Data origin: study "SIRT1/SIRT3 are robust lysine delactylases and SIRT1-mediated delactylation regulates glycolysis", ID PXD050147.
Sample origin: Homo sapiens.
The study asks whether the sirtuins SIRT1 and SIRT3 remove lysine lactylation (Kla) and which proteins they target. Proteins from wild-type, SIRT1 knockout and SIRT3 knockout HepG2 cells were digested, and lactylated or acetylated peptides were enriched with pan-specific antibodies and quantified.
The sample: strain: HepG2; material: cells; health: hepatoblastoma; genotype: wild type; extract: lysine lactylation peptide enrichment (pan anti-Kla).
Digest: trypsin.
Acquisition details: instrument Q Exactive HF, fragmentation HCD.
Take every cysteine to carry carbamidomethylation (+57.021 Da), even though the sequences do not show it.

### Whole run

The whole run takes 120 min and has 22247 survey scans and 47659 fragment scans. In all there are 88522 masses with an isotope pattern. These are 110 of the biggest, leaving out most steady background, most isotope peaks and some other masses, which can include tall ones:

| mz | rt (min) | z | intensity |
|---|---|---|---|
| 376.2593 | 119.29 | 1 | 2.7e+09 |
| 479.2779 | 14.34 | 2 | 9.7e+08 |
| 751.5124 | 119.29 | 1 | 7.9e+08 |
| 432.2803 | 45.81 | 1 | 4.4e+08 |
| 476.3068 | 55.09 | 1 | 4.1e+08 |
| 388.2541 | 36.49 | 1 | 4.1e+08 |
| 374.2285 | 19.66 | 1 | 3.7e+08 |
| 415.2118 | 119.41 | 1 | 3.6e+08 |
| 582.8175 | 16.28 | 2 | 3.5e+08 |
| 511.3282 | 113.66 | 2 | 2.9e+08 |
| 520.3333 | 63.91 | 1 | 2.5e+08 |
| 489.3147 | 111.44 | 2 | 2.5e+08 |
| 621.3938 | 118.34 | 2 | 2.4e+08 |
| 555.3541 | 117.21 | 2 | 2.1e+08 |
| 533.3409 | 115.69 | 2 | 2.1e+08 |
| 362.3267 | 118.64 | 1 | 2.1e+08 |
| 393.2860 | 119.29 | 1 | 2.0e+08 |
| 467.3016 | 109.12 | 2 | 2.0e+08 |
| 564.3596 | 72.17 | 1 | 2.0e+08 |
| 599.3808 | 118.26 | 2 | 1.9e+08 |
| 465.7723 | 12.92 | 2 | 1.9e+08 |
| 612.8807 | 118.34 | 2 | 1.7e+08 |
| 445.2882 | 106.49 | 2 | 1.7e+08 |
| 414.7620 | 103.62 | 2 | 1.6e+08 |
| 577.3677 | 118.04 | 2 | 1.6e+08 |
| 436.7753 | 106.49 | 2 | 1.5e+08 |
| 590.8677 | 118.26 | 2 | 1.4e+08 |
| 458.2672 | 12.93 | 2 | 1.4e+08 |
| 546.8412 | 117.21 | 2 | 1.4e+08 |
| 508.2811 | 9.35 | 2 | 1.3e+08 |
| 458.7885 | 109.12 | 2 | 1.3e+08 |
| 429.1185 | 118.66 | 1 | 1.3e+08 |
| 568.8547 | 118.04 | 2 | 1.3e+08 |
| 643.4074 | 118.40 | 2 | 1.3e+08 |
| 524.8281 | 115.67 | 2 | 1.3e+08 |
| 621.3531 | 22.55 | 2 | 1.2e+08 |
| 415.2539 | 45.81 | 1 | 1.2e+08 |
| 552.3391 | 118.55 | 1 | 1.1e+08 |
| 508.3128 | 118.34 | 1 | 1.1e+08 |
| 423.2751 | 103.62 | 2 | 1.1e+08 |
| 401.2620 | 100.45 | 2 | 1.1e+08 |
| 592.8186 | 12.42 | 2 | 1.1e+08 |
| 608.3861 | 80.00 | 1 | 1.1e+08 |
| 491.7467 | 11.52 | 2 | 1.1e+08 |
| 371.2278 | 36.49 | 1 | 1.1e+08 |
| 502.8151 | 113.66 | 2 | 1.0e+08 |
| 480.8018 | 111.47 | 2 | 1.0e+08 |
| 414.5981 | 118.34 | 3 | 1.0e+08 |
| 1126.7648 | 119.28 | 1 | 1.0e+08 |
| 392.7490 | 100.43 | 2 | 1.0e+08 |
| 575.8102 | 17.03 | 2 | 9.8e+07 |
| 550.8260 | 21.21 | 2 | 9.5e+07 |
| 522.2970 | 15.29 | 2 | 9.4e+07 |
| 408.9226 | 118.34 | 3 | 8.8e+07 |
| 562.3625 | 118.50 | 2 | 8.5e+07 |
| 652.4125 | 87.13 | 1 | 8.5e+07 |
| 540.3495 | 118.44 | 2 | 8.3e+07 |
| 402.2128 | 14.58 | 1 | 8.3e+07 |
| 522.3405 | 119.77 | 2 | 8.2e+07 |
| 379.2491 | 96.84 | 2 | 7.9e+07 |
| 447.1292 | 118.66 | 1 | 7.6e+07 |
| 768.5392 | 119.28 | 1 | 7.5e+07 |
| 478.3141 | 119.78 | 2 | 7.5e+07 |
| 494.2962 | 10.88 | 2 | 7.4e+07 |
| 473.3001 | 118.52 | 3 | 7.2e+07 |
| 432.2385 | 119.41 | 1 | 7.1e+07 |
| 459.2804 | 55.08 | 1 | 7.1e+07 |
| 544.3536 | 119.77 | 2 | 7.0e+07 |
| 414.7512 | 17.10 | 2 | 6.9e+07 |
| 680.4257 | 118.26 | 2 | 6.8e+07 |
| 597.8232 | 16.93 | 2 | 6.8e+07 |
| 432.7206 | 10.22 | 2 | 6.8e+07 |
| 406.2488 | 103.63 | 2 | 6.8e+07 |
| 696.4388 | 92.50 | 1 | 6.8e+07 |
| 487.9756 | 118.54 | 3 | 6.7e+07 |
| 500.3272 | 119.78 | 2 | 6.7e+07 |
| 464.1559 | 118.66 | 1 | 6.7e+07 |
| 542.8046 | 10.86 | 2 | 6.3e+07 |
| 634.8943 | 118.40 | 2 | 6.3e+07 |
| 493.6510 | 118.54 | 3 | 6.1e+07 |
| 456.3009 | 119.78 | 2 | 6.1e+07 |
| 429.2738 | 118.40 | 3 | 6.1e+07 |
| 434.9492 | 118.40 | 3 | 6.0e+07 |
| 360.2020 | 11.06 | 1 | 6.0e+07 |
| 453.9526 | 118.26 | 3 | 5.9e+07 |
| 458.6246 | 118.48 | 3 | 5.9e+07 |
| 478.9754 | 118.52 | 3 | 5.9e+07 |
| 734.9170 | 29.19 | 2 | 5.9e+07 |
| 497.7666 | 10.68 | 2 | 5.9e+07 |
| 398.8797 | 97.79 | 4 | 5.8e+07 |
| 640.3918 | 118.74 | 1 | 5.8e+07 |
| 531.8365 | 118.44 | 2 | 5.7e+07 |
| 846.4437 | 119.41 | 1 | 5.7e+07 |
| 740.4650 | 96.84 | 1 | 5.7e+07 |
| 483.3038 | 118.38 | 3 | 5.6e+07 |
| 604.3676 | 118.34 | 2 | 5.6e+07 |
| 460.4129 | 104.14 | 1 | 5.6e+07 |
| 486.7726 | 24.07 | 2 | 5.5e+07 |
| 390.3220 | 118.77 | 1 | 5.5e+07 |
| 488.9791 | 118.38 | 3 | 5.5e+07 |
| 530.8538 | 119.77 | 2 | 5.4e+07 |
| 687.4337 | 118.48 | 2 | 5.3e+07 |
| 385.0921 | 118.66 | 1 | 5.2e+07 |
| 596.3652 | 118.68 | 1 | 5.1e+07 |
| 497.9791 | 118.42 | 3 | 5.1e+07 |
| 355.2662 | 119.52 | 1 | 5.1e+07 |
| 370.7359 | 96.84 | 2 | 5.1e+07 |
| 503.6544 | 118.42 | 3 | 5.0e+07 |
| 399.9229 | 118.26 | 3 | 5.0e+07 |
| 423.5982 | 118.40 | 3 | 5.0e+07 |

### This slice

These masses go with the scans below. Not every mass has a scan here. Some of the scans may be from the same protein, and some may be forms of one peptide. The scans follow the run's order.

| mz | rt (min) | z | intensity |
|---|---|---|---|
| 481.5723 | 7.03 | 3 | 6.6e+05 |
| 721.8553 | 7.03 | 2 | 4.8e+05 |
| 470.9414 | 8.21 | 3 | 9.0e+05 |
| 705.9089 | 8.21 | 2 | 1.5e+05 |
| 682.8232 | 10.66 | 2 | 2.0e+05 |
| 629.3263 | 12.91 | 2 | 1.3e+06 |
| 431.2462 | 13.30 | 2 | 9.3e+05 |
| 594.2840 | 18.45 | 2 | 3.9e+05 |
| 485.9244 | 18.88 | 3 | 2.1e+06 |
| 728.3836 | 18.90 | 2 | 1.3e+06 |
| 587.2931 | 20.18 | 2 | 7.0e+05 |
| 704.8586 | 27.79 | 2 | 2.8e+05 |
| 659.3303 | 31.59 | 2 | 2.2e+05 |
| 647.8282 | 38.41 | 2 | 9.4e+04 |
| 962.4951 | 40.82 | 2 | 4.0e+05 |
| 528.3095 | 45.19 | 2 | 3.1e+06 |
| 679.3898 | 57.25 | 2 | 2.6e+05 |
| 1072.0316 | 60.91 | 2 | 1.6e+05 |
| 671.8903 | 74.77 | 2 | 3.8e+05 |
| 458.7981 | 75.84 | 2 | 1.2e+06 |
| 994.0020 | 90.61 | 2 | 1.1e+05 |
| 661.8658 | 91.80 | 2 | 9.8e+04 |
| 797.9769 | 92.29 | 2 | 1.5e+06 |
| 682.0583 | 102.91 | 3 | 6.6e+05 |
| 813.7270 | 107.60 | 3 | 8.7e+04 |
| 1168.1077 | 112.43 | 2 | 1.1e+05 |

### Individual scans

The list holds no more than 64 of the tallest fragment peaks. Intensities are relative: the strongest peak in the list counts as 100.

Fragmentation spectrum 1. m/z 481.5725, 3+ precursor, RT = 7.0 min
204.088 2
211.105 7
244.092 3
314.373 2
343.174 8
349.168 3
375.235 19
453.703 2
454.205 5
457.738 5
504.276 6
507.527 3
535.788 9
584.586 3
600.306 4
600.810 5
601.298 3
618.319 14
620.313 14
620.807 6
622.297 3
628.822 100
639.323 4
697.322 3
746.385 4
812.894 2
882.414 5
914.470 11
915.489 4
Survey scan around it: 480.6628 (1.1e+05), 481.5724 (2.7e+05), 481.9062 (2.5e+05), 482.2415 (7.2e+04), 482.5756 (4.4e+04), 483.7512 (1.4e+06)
Best hit: GEGERPAQNEK(lac)R
Match confidence: 90%
From: Heterogeneous nuclear ribonucleoprotein M (HNRNPM, P52272)
Fragment annotation:
628.822 → y10^2
375.235 → y2
618.319 → y4
620.313 → y10-NH3^2
914.470 → y7
535.788 → y8^2
343.174 → int. GER
504.276 → y3
600.810 → y9^2 13C
457.738 → y7^2
600.306 → y9^2
746.385 → y5
601.298 → y4-NH3
697.322 → b7
244.092 → b3
349.168 → b7^2

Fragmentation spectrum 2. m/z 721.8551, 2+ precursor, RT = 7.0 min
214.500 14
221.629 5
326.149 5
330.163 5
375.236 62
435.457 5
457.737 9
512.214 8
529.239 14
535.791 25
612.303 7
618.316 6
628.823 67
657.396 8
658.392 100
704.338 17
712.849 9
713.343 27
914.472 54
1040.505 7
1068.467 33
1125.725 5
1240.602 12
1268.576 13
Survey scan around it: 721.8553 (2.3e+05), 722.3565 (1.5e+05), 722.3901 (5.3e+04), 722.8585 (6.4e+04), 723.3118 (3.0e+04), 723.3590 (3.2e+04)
The same neutral mass as scan 1, in a different charge state and at about the same time. Shared peaks include that scan's y2, y4, y7, y7^2, y8^2 and y10^2.
Best hit: GEGERPAQNEK(lac)R
Match confidence: 75%
Alternatives: other - 25%
From: Heterogeneous nuclear ribonucleoprotein M (HNRNPM, P52272), if the peptide is right
Fragment annotation:
628.823 → y10^2
375.236 → y2
914.472 → y7
1068.467 → b10
713.343 → precursor-NH3^2
535.791 → y8^2
529.239 → b5
1268.576 → b11
1240.602 → a11
457.737 → y7^2
712.849 → precursor-H2O^2
512.214 → b5-NH3
618.316 → y4

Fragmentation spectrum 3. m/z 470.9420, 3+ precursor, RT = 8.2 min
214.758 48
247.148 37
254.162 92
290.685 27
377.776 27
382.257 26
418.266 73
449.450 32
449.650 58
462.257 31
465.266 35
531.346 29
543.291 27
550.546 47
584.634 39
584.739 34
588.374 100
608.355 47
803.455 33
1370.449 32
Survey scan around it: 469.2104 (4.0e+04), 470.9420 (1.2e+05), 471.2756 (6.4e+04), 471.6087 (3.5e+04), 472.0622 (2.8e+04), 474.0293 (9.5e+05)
Best hit: RPKPESQGIK(lac)AK
Match confidence: 85%
Alternatives: other - 15%
From: Zinc finger protein 281 (ZNF281, Q9Y2X9)
Fragment annotation:
588.374 → y5
254.162 → b2
418.266 → y3
608.355 → b5
465.266 → precursor-NH3^3
803.455 → y7
531.346 → y4
382.257 → b3

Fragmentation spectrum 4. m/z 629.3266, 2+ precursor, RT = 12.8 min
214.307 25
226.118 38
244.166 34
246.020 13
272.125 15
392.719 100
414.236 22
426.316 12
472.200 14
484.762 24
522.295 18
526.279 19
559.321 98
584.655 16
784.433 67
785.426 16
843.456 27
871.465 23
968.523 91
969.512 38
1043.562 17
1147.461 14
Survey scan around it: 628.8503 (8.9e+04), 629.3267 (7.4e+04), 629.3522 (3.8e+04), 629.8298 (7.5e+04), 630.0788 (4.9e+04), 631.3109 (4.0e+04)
Best hit: TSTPSPQPSK(lac)R
Match confidence: 40%
Alternatives: other - 60%
From: Structural maintenance of chromosomes protein 5 (SMC5, Q8IY18), if the peptide is right
Fragment annotation:
392.719 → y6^2
559.321 → y4
968.523 → y8
784.433 → y6
226.118 → int. PQ
484.762 → y8^2
871.465 → y7
526.279 → y9-H2O^2
272.125 → b3-H2O

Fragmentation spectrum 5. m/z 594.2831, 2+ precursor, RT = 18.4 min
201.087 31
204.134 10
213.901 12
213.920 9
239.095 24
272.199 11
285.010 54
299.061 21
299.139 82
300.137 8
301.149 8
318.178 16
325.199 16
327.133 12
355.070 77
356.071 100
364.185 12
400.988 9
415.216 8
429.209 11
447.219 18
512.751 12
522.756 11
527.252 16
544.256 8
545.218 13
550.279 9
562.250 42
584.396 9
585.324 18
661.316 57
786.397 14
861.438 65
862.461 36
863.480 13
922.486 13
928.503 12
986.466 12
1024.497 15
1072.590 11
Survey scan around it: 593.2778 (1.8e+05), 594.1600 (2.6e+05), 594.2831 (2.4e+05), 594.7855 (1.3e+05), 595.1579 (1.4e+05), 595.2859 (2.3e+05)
Best hit: YYK(lac)VDENGK
Match confidence: 90%
From: Ubiquitin-ribosomal protein eS31 fusion protein (RPS27A, P62979)
Fragment annotation:
299.139 → a2
861.438 → y7
661.316 → y6
562.250 → y5
447.219 → y4
527.252 → b3
318.178 → y3
1024.497 → y8
545.218 → y5-NH3
364.185 → int. YK(lac)
512.751 → y8^2
327.133 → b2
429.209 → y4-H2O
204.134 → y2
415.216 → int. K(lac)VD
301.149 → y3-NH3

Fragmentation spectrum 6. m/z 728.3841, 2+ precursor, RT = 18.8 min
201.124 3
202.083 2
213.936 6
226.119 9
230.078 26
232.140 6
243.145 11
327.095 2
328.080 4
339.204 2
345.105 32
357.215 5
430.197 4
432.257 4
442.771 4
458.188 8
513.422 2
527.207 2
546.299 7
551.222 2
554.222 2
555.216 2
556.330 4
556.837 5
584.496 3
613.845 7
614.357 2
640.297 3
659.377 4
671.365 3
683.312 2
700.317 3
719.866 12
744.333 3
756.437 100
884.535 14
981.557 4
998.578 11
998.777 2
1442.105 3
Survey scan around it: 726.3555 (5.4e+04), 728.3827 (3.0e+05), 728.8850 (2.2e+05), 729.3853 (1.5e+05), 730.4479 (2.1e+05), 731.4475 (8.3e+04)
Best hit: NDDLNKPINK(lac)GR
Match confidence: 90%
From: Sister chromatid cohesion protein PDS5 homolog A (PDS5A, Q29RF7)
Fragment annotation:
756.437 → y6
345.105 → b3
230.078 → b2
884.535 → y7
719.866 → precursor-NH3^2
998.578 → y8
243.145 → int. NK
458.188 → b4
613.845 → y10^2
546.299 → y4
232.140 → y2
556.837 → y9^2 13C
442.771 → y7^2
432.257 → y3
981.557 → y8-NH3
328.080 → b3-NH3
556.330 → y9^2
659.377 → y5
430.197 → a4
700.317 → b6
671.365 → y11^2
202.083 → a2
327.095 → b3-H2O
554.222 → b5-H2O
683.312 → b6-NH3

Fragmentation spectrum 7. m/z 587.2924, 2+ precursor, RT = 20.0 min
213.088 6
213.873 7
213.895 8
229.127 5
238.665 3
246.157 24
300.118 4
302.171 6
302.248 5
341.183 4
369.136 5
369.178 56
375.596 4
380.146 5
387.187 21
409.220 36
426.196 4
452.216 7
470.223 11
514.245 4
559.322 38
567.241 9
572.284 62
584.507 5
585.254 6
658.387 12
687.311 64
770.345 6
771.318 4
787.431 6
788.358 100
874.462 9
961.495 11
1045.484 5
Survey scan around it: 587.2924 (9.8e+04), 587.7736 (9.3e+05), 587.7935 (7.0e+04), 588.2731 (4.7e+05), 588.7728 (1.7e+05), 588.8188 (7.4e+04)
Best hit: DPSSEVPSK(lac)R
Match confidence: 85%
Alternatives: other - 15%
From: Structural maintenance of chromosomes protein 5 (SMC5, Q8IY18)
Fragment annotation:
559.322 → y4
658.387 → y5
961.495 → y8
874.462 → y7
787.431 → y6
213.088 → b2
369.136 → b4-H2O
300.118 → b3

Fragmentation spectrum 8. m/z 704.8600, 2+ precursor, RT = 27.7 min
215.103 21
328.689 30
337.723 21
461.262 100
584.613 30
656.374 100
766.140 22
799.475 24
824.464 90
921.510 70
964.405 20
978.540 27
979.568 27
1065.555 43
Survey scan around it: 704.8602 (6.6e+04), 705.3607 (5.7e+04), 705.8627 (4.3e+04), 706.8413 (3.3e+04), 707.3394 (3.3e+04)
Best hit: VDESGPPAPSK(lac)PR
Match confidence: 90%
From: Sister chromatid cohesion protein PDS5 homolog A (PDS5A, Q29RF7)
Fragment annotation:
461.262 → y8^2
656.374 → y5
824.464 → y7
921.510 → y8
978.540 → y9
215.103 → b2

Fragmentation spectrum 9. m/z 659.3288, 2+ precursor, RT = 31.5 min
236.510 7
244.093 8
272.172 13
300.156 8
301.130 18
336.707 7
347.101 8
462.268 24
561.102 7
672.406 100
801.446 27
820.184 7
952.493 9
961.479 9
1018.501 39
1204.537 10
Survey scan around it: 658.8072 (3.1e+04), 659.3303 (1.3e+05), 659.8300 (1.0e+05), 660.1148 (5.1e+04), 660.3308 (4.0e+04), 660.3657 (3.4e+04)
Best hit: LGEGCEPISK(lac)R
Match confidence: 90%
From: tRNA methyltransferase 10 homolog A (TRMT10A, Q8TBZ6)
Fragment annotation:
672.406 → y5
1018.501 → y8
801.446 → y6
462.268 → y3
961.479 → y7
244.093 → int. GEG
300.156 → b3
347.101 → int. EGC
336.707 → y5^2

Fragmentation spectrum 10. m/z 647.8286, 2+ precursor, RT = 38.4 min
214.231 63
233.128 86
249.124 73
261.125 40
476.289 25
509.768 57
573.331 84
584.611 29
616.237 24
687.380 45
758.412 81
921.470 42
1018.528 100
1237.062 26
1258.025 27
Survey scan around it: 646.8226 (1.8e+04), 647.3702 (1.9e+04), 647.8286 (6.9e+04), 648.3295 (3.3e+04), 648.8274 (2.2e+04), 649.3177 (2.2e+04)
Best hit: FEPYANPTK(lac)R
Match confidence: 90%
From: Heterogeneous nuclear ribonucleoprotein M (HNRNPM, P52272)
Fragment annotation:
1018.528 → y8
233.128 → int. PY-CO
573.331 → y4
758.412 → y6
249.124 → a2
509.768 → y8^2
687.380 → y5
921.470 → y7
261.125 → int. PY
476.289 → y3

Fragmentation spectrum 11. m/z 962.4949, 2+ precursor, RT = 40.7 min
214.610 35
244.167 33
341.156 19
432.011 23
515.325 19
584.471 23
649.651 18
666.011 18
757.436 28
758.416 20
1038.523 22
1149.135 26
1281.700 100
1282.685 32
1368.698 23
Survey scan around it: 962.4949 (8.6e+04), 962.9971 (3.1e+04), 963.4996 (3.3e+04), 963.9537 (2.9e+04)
Best hit: AAVGQESPGGLEAGNAK(lac)APK
Match confidence: 35%
Alternatives: other - 65%
From: Sister chromatid cohesion protein PDS5 homolog A (PDS5A, Q29RF7), if the peptide is right
Fragment annotation:
1281.700 → y13
244.167 → y2
1368.698 → y14
515.325 → y4

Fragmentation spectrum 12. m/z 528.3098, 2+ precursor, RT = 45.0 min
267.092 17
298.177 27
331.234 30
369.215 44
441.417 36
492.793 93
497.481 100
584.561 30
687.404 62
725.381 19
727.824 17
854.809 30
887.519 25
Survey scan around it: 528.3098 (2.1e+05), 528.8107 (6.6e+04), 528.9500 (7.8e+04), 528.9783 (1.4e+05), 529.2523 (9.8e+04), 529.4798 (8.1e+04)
Best hit: APK(lac)LQDLAK
Match confidence: 90%
From: Sister chromatid cohesion protein PDS5 homolog A (PDS5A, Q29RF7)
Fragment annotation:
492.793 → y8^2
687.404 → y6
369.215 → b3
331.234 → y3
298.177 → int. PK(lac)
887.519 → y7
725.381 → b6

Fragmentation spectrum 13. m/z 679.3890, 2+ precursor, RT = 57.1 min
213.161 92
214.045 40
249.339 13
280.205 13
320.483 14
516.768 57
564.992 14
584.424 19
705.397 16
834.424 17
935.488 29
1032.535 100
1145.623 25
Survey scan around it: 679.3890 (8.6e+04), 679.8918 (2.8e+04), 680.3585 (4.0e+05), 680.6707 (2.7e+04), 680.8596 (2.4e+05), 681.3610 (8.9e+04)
Best hit: IVLPTEK(lac)TTGAR
Match confidence: 35%
Alternatives: other - 65%
From: Deoxynucleotidyltransferase terminal-interacting protein 2 (DNTTIP2, Q5QJE6), if the peptide is right
Fragment annotation:
1032.535 → y9
213.161 → b2
516.768 → y9^2
935.488 → y8
1145.623 → y10
834.424 → y7
705.397 → y6

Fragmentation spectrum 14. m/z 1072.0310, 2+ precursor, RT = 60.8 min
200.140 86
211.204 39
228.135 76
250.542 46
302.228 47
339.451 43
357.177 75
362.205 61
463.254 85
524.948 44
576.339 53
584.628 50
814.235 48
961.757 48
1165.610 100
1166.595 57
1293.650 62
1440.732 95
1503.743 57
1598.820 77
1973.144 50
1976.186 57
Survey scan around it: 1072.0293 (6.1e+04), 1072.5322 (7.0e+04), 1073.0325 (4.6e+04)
Best hit: NLETSSAFQSSSQK(lac)LTSQK
Match confidence: 90%
From: Zinc finger protein 281 (ZNF281, Q9Y2X9)
Fragment annotation:
1165.610 → y10
1440.732 → y12
200.140 → a2
463.254 → y4
1598.820 → y14
228.135 → b2
357.177 → b3
1293.650 → y11
362.205 → y3
576.339 → y5

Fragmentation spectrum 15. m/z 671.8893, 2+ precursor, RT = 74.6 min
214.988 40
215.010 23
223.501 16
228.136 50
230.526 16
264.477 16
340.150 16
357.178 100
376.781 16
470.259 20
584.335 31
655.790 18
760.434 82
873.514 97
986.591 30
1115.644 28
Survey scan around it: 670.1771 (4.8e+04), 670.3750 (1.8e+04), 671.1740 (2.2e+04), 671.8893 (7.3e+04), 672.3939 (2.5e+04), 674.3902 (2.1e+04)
Best hit: INEILSNALK(lac)R
Match confidence: 40%
Alternatives: other - 60%
From: Heterogeneous nuclear ribonucleoprotein M (HNRNPM, P52272), if the peptide is right
Fragment annotation:
357.178 → b3
873.514 → y7
760.434 → y6
228.136 → b2
986.591 → y8
1115.644 → y9
470.259 → b4
340.150 → b3-NH3

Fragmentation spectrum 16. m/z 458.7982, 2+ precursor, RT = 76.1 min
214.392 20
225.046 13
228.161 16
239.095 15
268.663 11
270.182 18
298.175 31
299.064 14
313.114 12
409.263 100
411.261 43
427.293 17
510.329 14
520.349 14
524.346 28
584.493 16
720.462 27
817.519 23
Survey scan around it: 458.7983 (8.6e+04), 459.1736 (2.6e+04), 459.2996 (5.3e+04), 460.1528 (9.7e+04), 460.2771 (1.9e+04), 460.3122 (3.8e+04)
Best hit: VPK(lac)LIFK
Match confidence: 90%
From: Zinc finger protein 281 (ZNF281, Q9Y2X9)
Fragment annotation:
409.263 → y6^2
411.261 → int. PK(lac)L
298.175 → int. PK(lac)
524.346 → int. PK(lac)LI
720.462 → y5
817.519 → y6
270.182 → int. PK(lac)-CO
427.293 → int. K(lac)LI
520.349 → y4
510.329 → b4

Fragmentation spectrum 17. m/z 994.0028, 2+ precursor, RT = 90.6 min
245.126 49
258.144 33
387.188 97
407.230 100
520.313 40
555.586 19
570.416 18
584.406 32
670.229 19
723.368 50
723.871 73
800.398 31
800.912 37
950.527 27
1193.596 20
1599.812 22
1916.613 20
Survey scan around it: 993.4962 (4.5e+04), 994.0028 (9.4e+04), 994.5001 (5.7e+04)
Best hit: K(lac)GEPGPPDADGPLYLPYK selected as M+1
Match confidence: 40%
Alternatives: other - 60%
From: Ribosome-binding protein 1 (RRBP1, Q9P2E9), if the peptide is right
Fragment annotation:
407.230 → y3
387.188 → b3
723.871 → y13^2 13C
723.368 → y13^2
520.313 → y4
258.144 → b2
800.398 → y15^2
950.527 → y8
1599.812 → y15

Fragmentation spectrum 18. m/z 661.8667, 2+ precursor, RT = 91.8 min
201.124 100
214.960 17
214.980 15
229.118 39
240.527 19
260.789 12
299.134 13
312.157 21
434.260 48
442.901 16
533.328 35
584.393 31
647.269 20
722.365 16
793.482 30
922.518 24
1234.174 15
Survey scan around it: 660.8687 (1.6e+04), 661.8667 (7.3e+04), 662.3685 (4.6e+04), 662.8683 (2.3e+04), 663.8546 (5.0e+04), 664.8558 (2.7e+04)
Best hit: DITAEFLVK(lac)SK
Match confidence: 85%
Alternatives: other - 15%
From: Lysine-specific histone demethylase 1A (KDM1A, O60341)
Fragment annotation:
201.124 → a2
434.260 → y3
229.118 → b2
533.328 → y4
793.482 → y6
922.518 → y7
312.157 → b3-H2O

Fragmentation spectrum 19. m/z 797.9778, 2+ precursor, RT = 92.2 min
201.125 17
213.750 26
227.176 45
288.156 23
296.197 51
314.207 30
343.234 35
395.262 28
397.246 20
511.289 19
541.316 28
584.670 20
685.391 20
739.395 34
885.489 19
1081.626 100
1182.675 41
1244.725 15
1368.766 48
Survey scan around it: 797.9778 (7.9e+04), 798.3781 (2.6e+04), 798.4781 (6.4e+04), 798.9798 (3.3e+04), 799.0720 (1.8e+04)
Best hit: IISVTPVK(lac)NIDPVK
Match confidence: 90%
From: Sister chromatid cohesion protein PDS5 homolog A (PDS5A, Q29RF7)
Fragment annotation:
1081.626 → y9
296.197 → b3-H2O
1368.766 → y12
227.176 → b2
1182.675 → y10
343.234 → y3
739.395 → int. PVK(lac)NID
314.207 → b3
395.262 → b4-H2O
541.316 → y9^2
288.156 → int. SVT
397.246 → int. PVK(lac)
685.391 → y6
511.289 → int. PVK(lac)N
201.125 → int. IS

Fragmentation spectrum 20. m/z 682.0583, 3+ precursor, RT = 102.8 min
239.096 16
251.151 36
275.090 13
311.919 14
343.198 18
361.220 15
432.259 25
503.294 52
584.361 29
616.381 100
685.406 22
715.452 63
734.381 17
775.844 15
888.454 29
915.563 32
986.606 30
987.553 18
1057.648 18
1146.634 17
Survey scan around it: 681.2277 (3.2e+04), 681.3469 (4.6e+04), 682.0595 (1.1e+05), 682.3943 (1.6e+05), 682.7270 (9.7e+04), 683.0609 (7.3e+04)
Best hit: LHPELSGPGVAAK(lac)VLAASVR
Match confidence: 90%
From: Zinc finger protein 787 (ZNF787, Q6DD87)
Fragment annotation:
616.381 → y6
715.452 → y7
503.294 → y5
251.151 → b2
915.563 → y8
986.606 → y9
888.454 → b9
432.259 → y4
1057.648 → y10
343.198 → int. AAK(lac)
734.381 → b7
361.220 → y3

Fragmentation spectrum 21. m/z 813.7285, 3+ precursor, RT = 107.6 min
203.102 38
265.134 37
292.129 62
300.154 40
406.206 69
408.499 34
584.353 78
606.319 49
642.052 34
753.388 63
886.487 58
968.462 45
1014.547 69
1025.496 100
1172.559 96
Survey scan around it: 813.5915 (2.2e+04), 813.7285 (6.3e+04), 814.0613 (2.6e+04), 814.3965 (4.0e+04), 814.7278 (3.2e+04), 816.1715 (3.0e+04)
Best hit: TTYQIENFAQAFGSQFK(lac)SGSR
Match confidence: 40%
Alternatives: other - 60%
From: Zinc finger protein 281 (ZNF281, Q9Y2X9), if the peptide is right
Fragment annotation:
1025.496 → y9
1172.559 → y10
406.206 → y4
753.388 → y6
292.129 → int. YQ
606.319 → y5
968.462 → y8
203.102 → b2

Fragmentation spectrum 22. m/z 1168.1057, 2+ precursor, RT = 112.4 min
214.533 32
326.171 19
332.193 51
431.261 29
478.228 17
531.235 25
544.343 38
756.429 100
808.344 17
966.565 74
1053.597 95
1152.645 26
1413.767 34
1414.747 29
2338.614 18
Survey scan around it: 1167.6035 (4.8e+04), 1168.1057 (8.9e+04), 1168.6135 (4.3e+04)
Best hit: NTDK(lac)NYLNFVSPLPDIVGQK selected as M+1
Match confidence: 90%
From: Zinc finger protein 281 (ZNF281, Q9Y2X9)
Fragment annotation:
756.429 → y7
1053.597 → y10
966.565 → y9
332.193 → y3
544.343 → y5
1413.767 → y13
431.261 → y4
1152.645 → y11
531.235 → b4
326.171 → int. LPD
478.228 → int. K(lac)NY
808.344 → b6

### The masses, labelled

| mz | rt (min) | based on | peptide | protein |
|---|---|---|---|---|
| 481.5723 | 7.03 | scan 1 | GEGERPAQNEK(lac)R | HNRNPM |
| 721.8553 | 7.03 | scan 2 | GEGERPAQNEK(lac)R (uncertain) | HNRNPM, if the peptide is right |
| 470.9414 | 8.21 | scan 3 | RPKPESQGIK(lac)AK | ZNF281 |
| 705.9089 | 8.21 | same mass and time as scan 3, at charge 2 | RPKPESQGIK(lac)AK | ZNF281 |
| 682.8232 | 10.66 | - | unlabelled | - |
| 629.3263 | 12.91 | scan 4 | TSTPSPQPSK(lac)R (only a guess) | SMC5, if the peptide is right |
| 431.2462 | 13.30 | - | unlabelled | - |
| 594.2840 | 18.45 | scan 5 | YYK(lac)VDENGK | RPS27A |
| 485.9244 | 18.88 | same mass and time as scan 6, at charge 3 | NDDLNKPINK(lac)GR | PDS5A |
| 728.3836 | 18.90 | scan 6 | NDDLNKPINK(lac)GR | PDS5A |
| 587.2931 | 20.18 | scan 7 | DPSSEVPSK(lac)R | SMC5 |
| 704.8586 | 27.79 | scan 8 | VDESGPPAPSK(lac)PR | PDS5A |
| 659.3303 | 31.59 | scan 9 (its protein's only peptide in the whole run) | LGEGCEPISK(lac)R | TRMT10A (rests on one peptide) |
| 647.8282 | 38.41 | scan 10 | FEPYANPTK(lac)R | HNRNPM |
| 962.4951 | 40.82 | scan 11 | AAVGQESPGGLEAGNAK(lac)APK (only a guess) | PDS5A, if the peptide is right |
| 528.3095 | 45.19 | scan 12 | APK(lac)LQDLAK | PDS5A |
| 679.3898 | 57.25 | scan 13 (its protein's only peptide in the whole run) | IVLPTEK(lac)TTGAR (only a guess) | DNTTIP2, if the peptide is right (rests on one peptide) |
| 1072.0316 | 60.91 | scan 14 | NLETSSAFQSSSQK(lac)LTSQK | ZNF281 |
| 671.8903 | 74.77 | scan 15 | INEILSNALK(lac)R (only a guess) | HNRNPM, if the peptide is right |
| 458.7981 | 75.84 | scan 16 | VPK(lac)LIFK | ZNF281 |
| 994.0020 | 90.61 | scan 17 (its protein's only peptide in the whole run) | K(lac)GEPGPPDADGPLYLPYK selected as M+1 (only a guess) | RRBP1, if the peptide is right (rests on one peptide) |
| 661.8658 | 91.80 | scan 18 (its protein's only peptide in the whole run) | DITAEFLVK(lac)SK | KDM1A (rests on one peptide) |
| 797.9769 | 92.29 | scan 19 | IISVTPVK(lac)NIDPVK | PDS5A |
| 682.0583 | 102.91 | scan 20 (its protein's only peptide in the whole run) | LHPELSGPGVAAK(lac)VLAASVR | ZNF787 (rests on one peptide) |
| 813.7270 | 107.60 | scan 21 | TTYQIENFAQAFGSQFK(lac)SGSR (only a guess) | ZNF281, if the peptide is right |
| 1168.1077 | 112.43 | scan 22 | NTDK(lac)NYLNFVSPLPDIVGQK selected as M+1 | ZNF281 |

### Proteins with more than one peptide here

- Scans 1 and 10: 2 peptides of Heterogeneous nuclear ribonucleoprotein M (HNRNPM, P52272). These scans cover residues 38-49 and 61-70 of its 730 residues. Scans 2 and 15 may belong here too.
- Scans 3, 14, 16 and 22: 4 peptides of Zinc finger protein 281 (ZNF281, Q9Y2X9). These scans cover residues 223-234, 462-468, 474-493 and 774-792 of its 895 residues. Scan 21 may belong here too.
- Scans 6, 8, 12 and 19: 4 peptides of Sister chromatid cohesion protein PDS5 homolog A (PDS5A, Q29RF7). These scans cover residues 1204-1217, 1257-1269, 1285-1296 and 1316-1324 of its 1337 residues. Scan 11 may belong here too.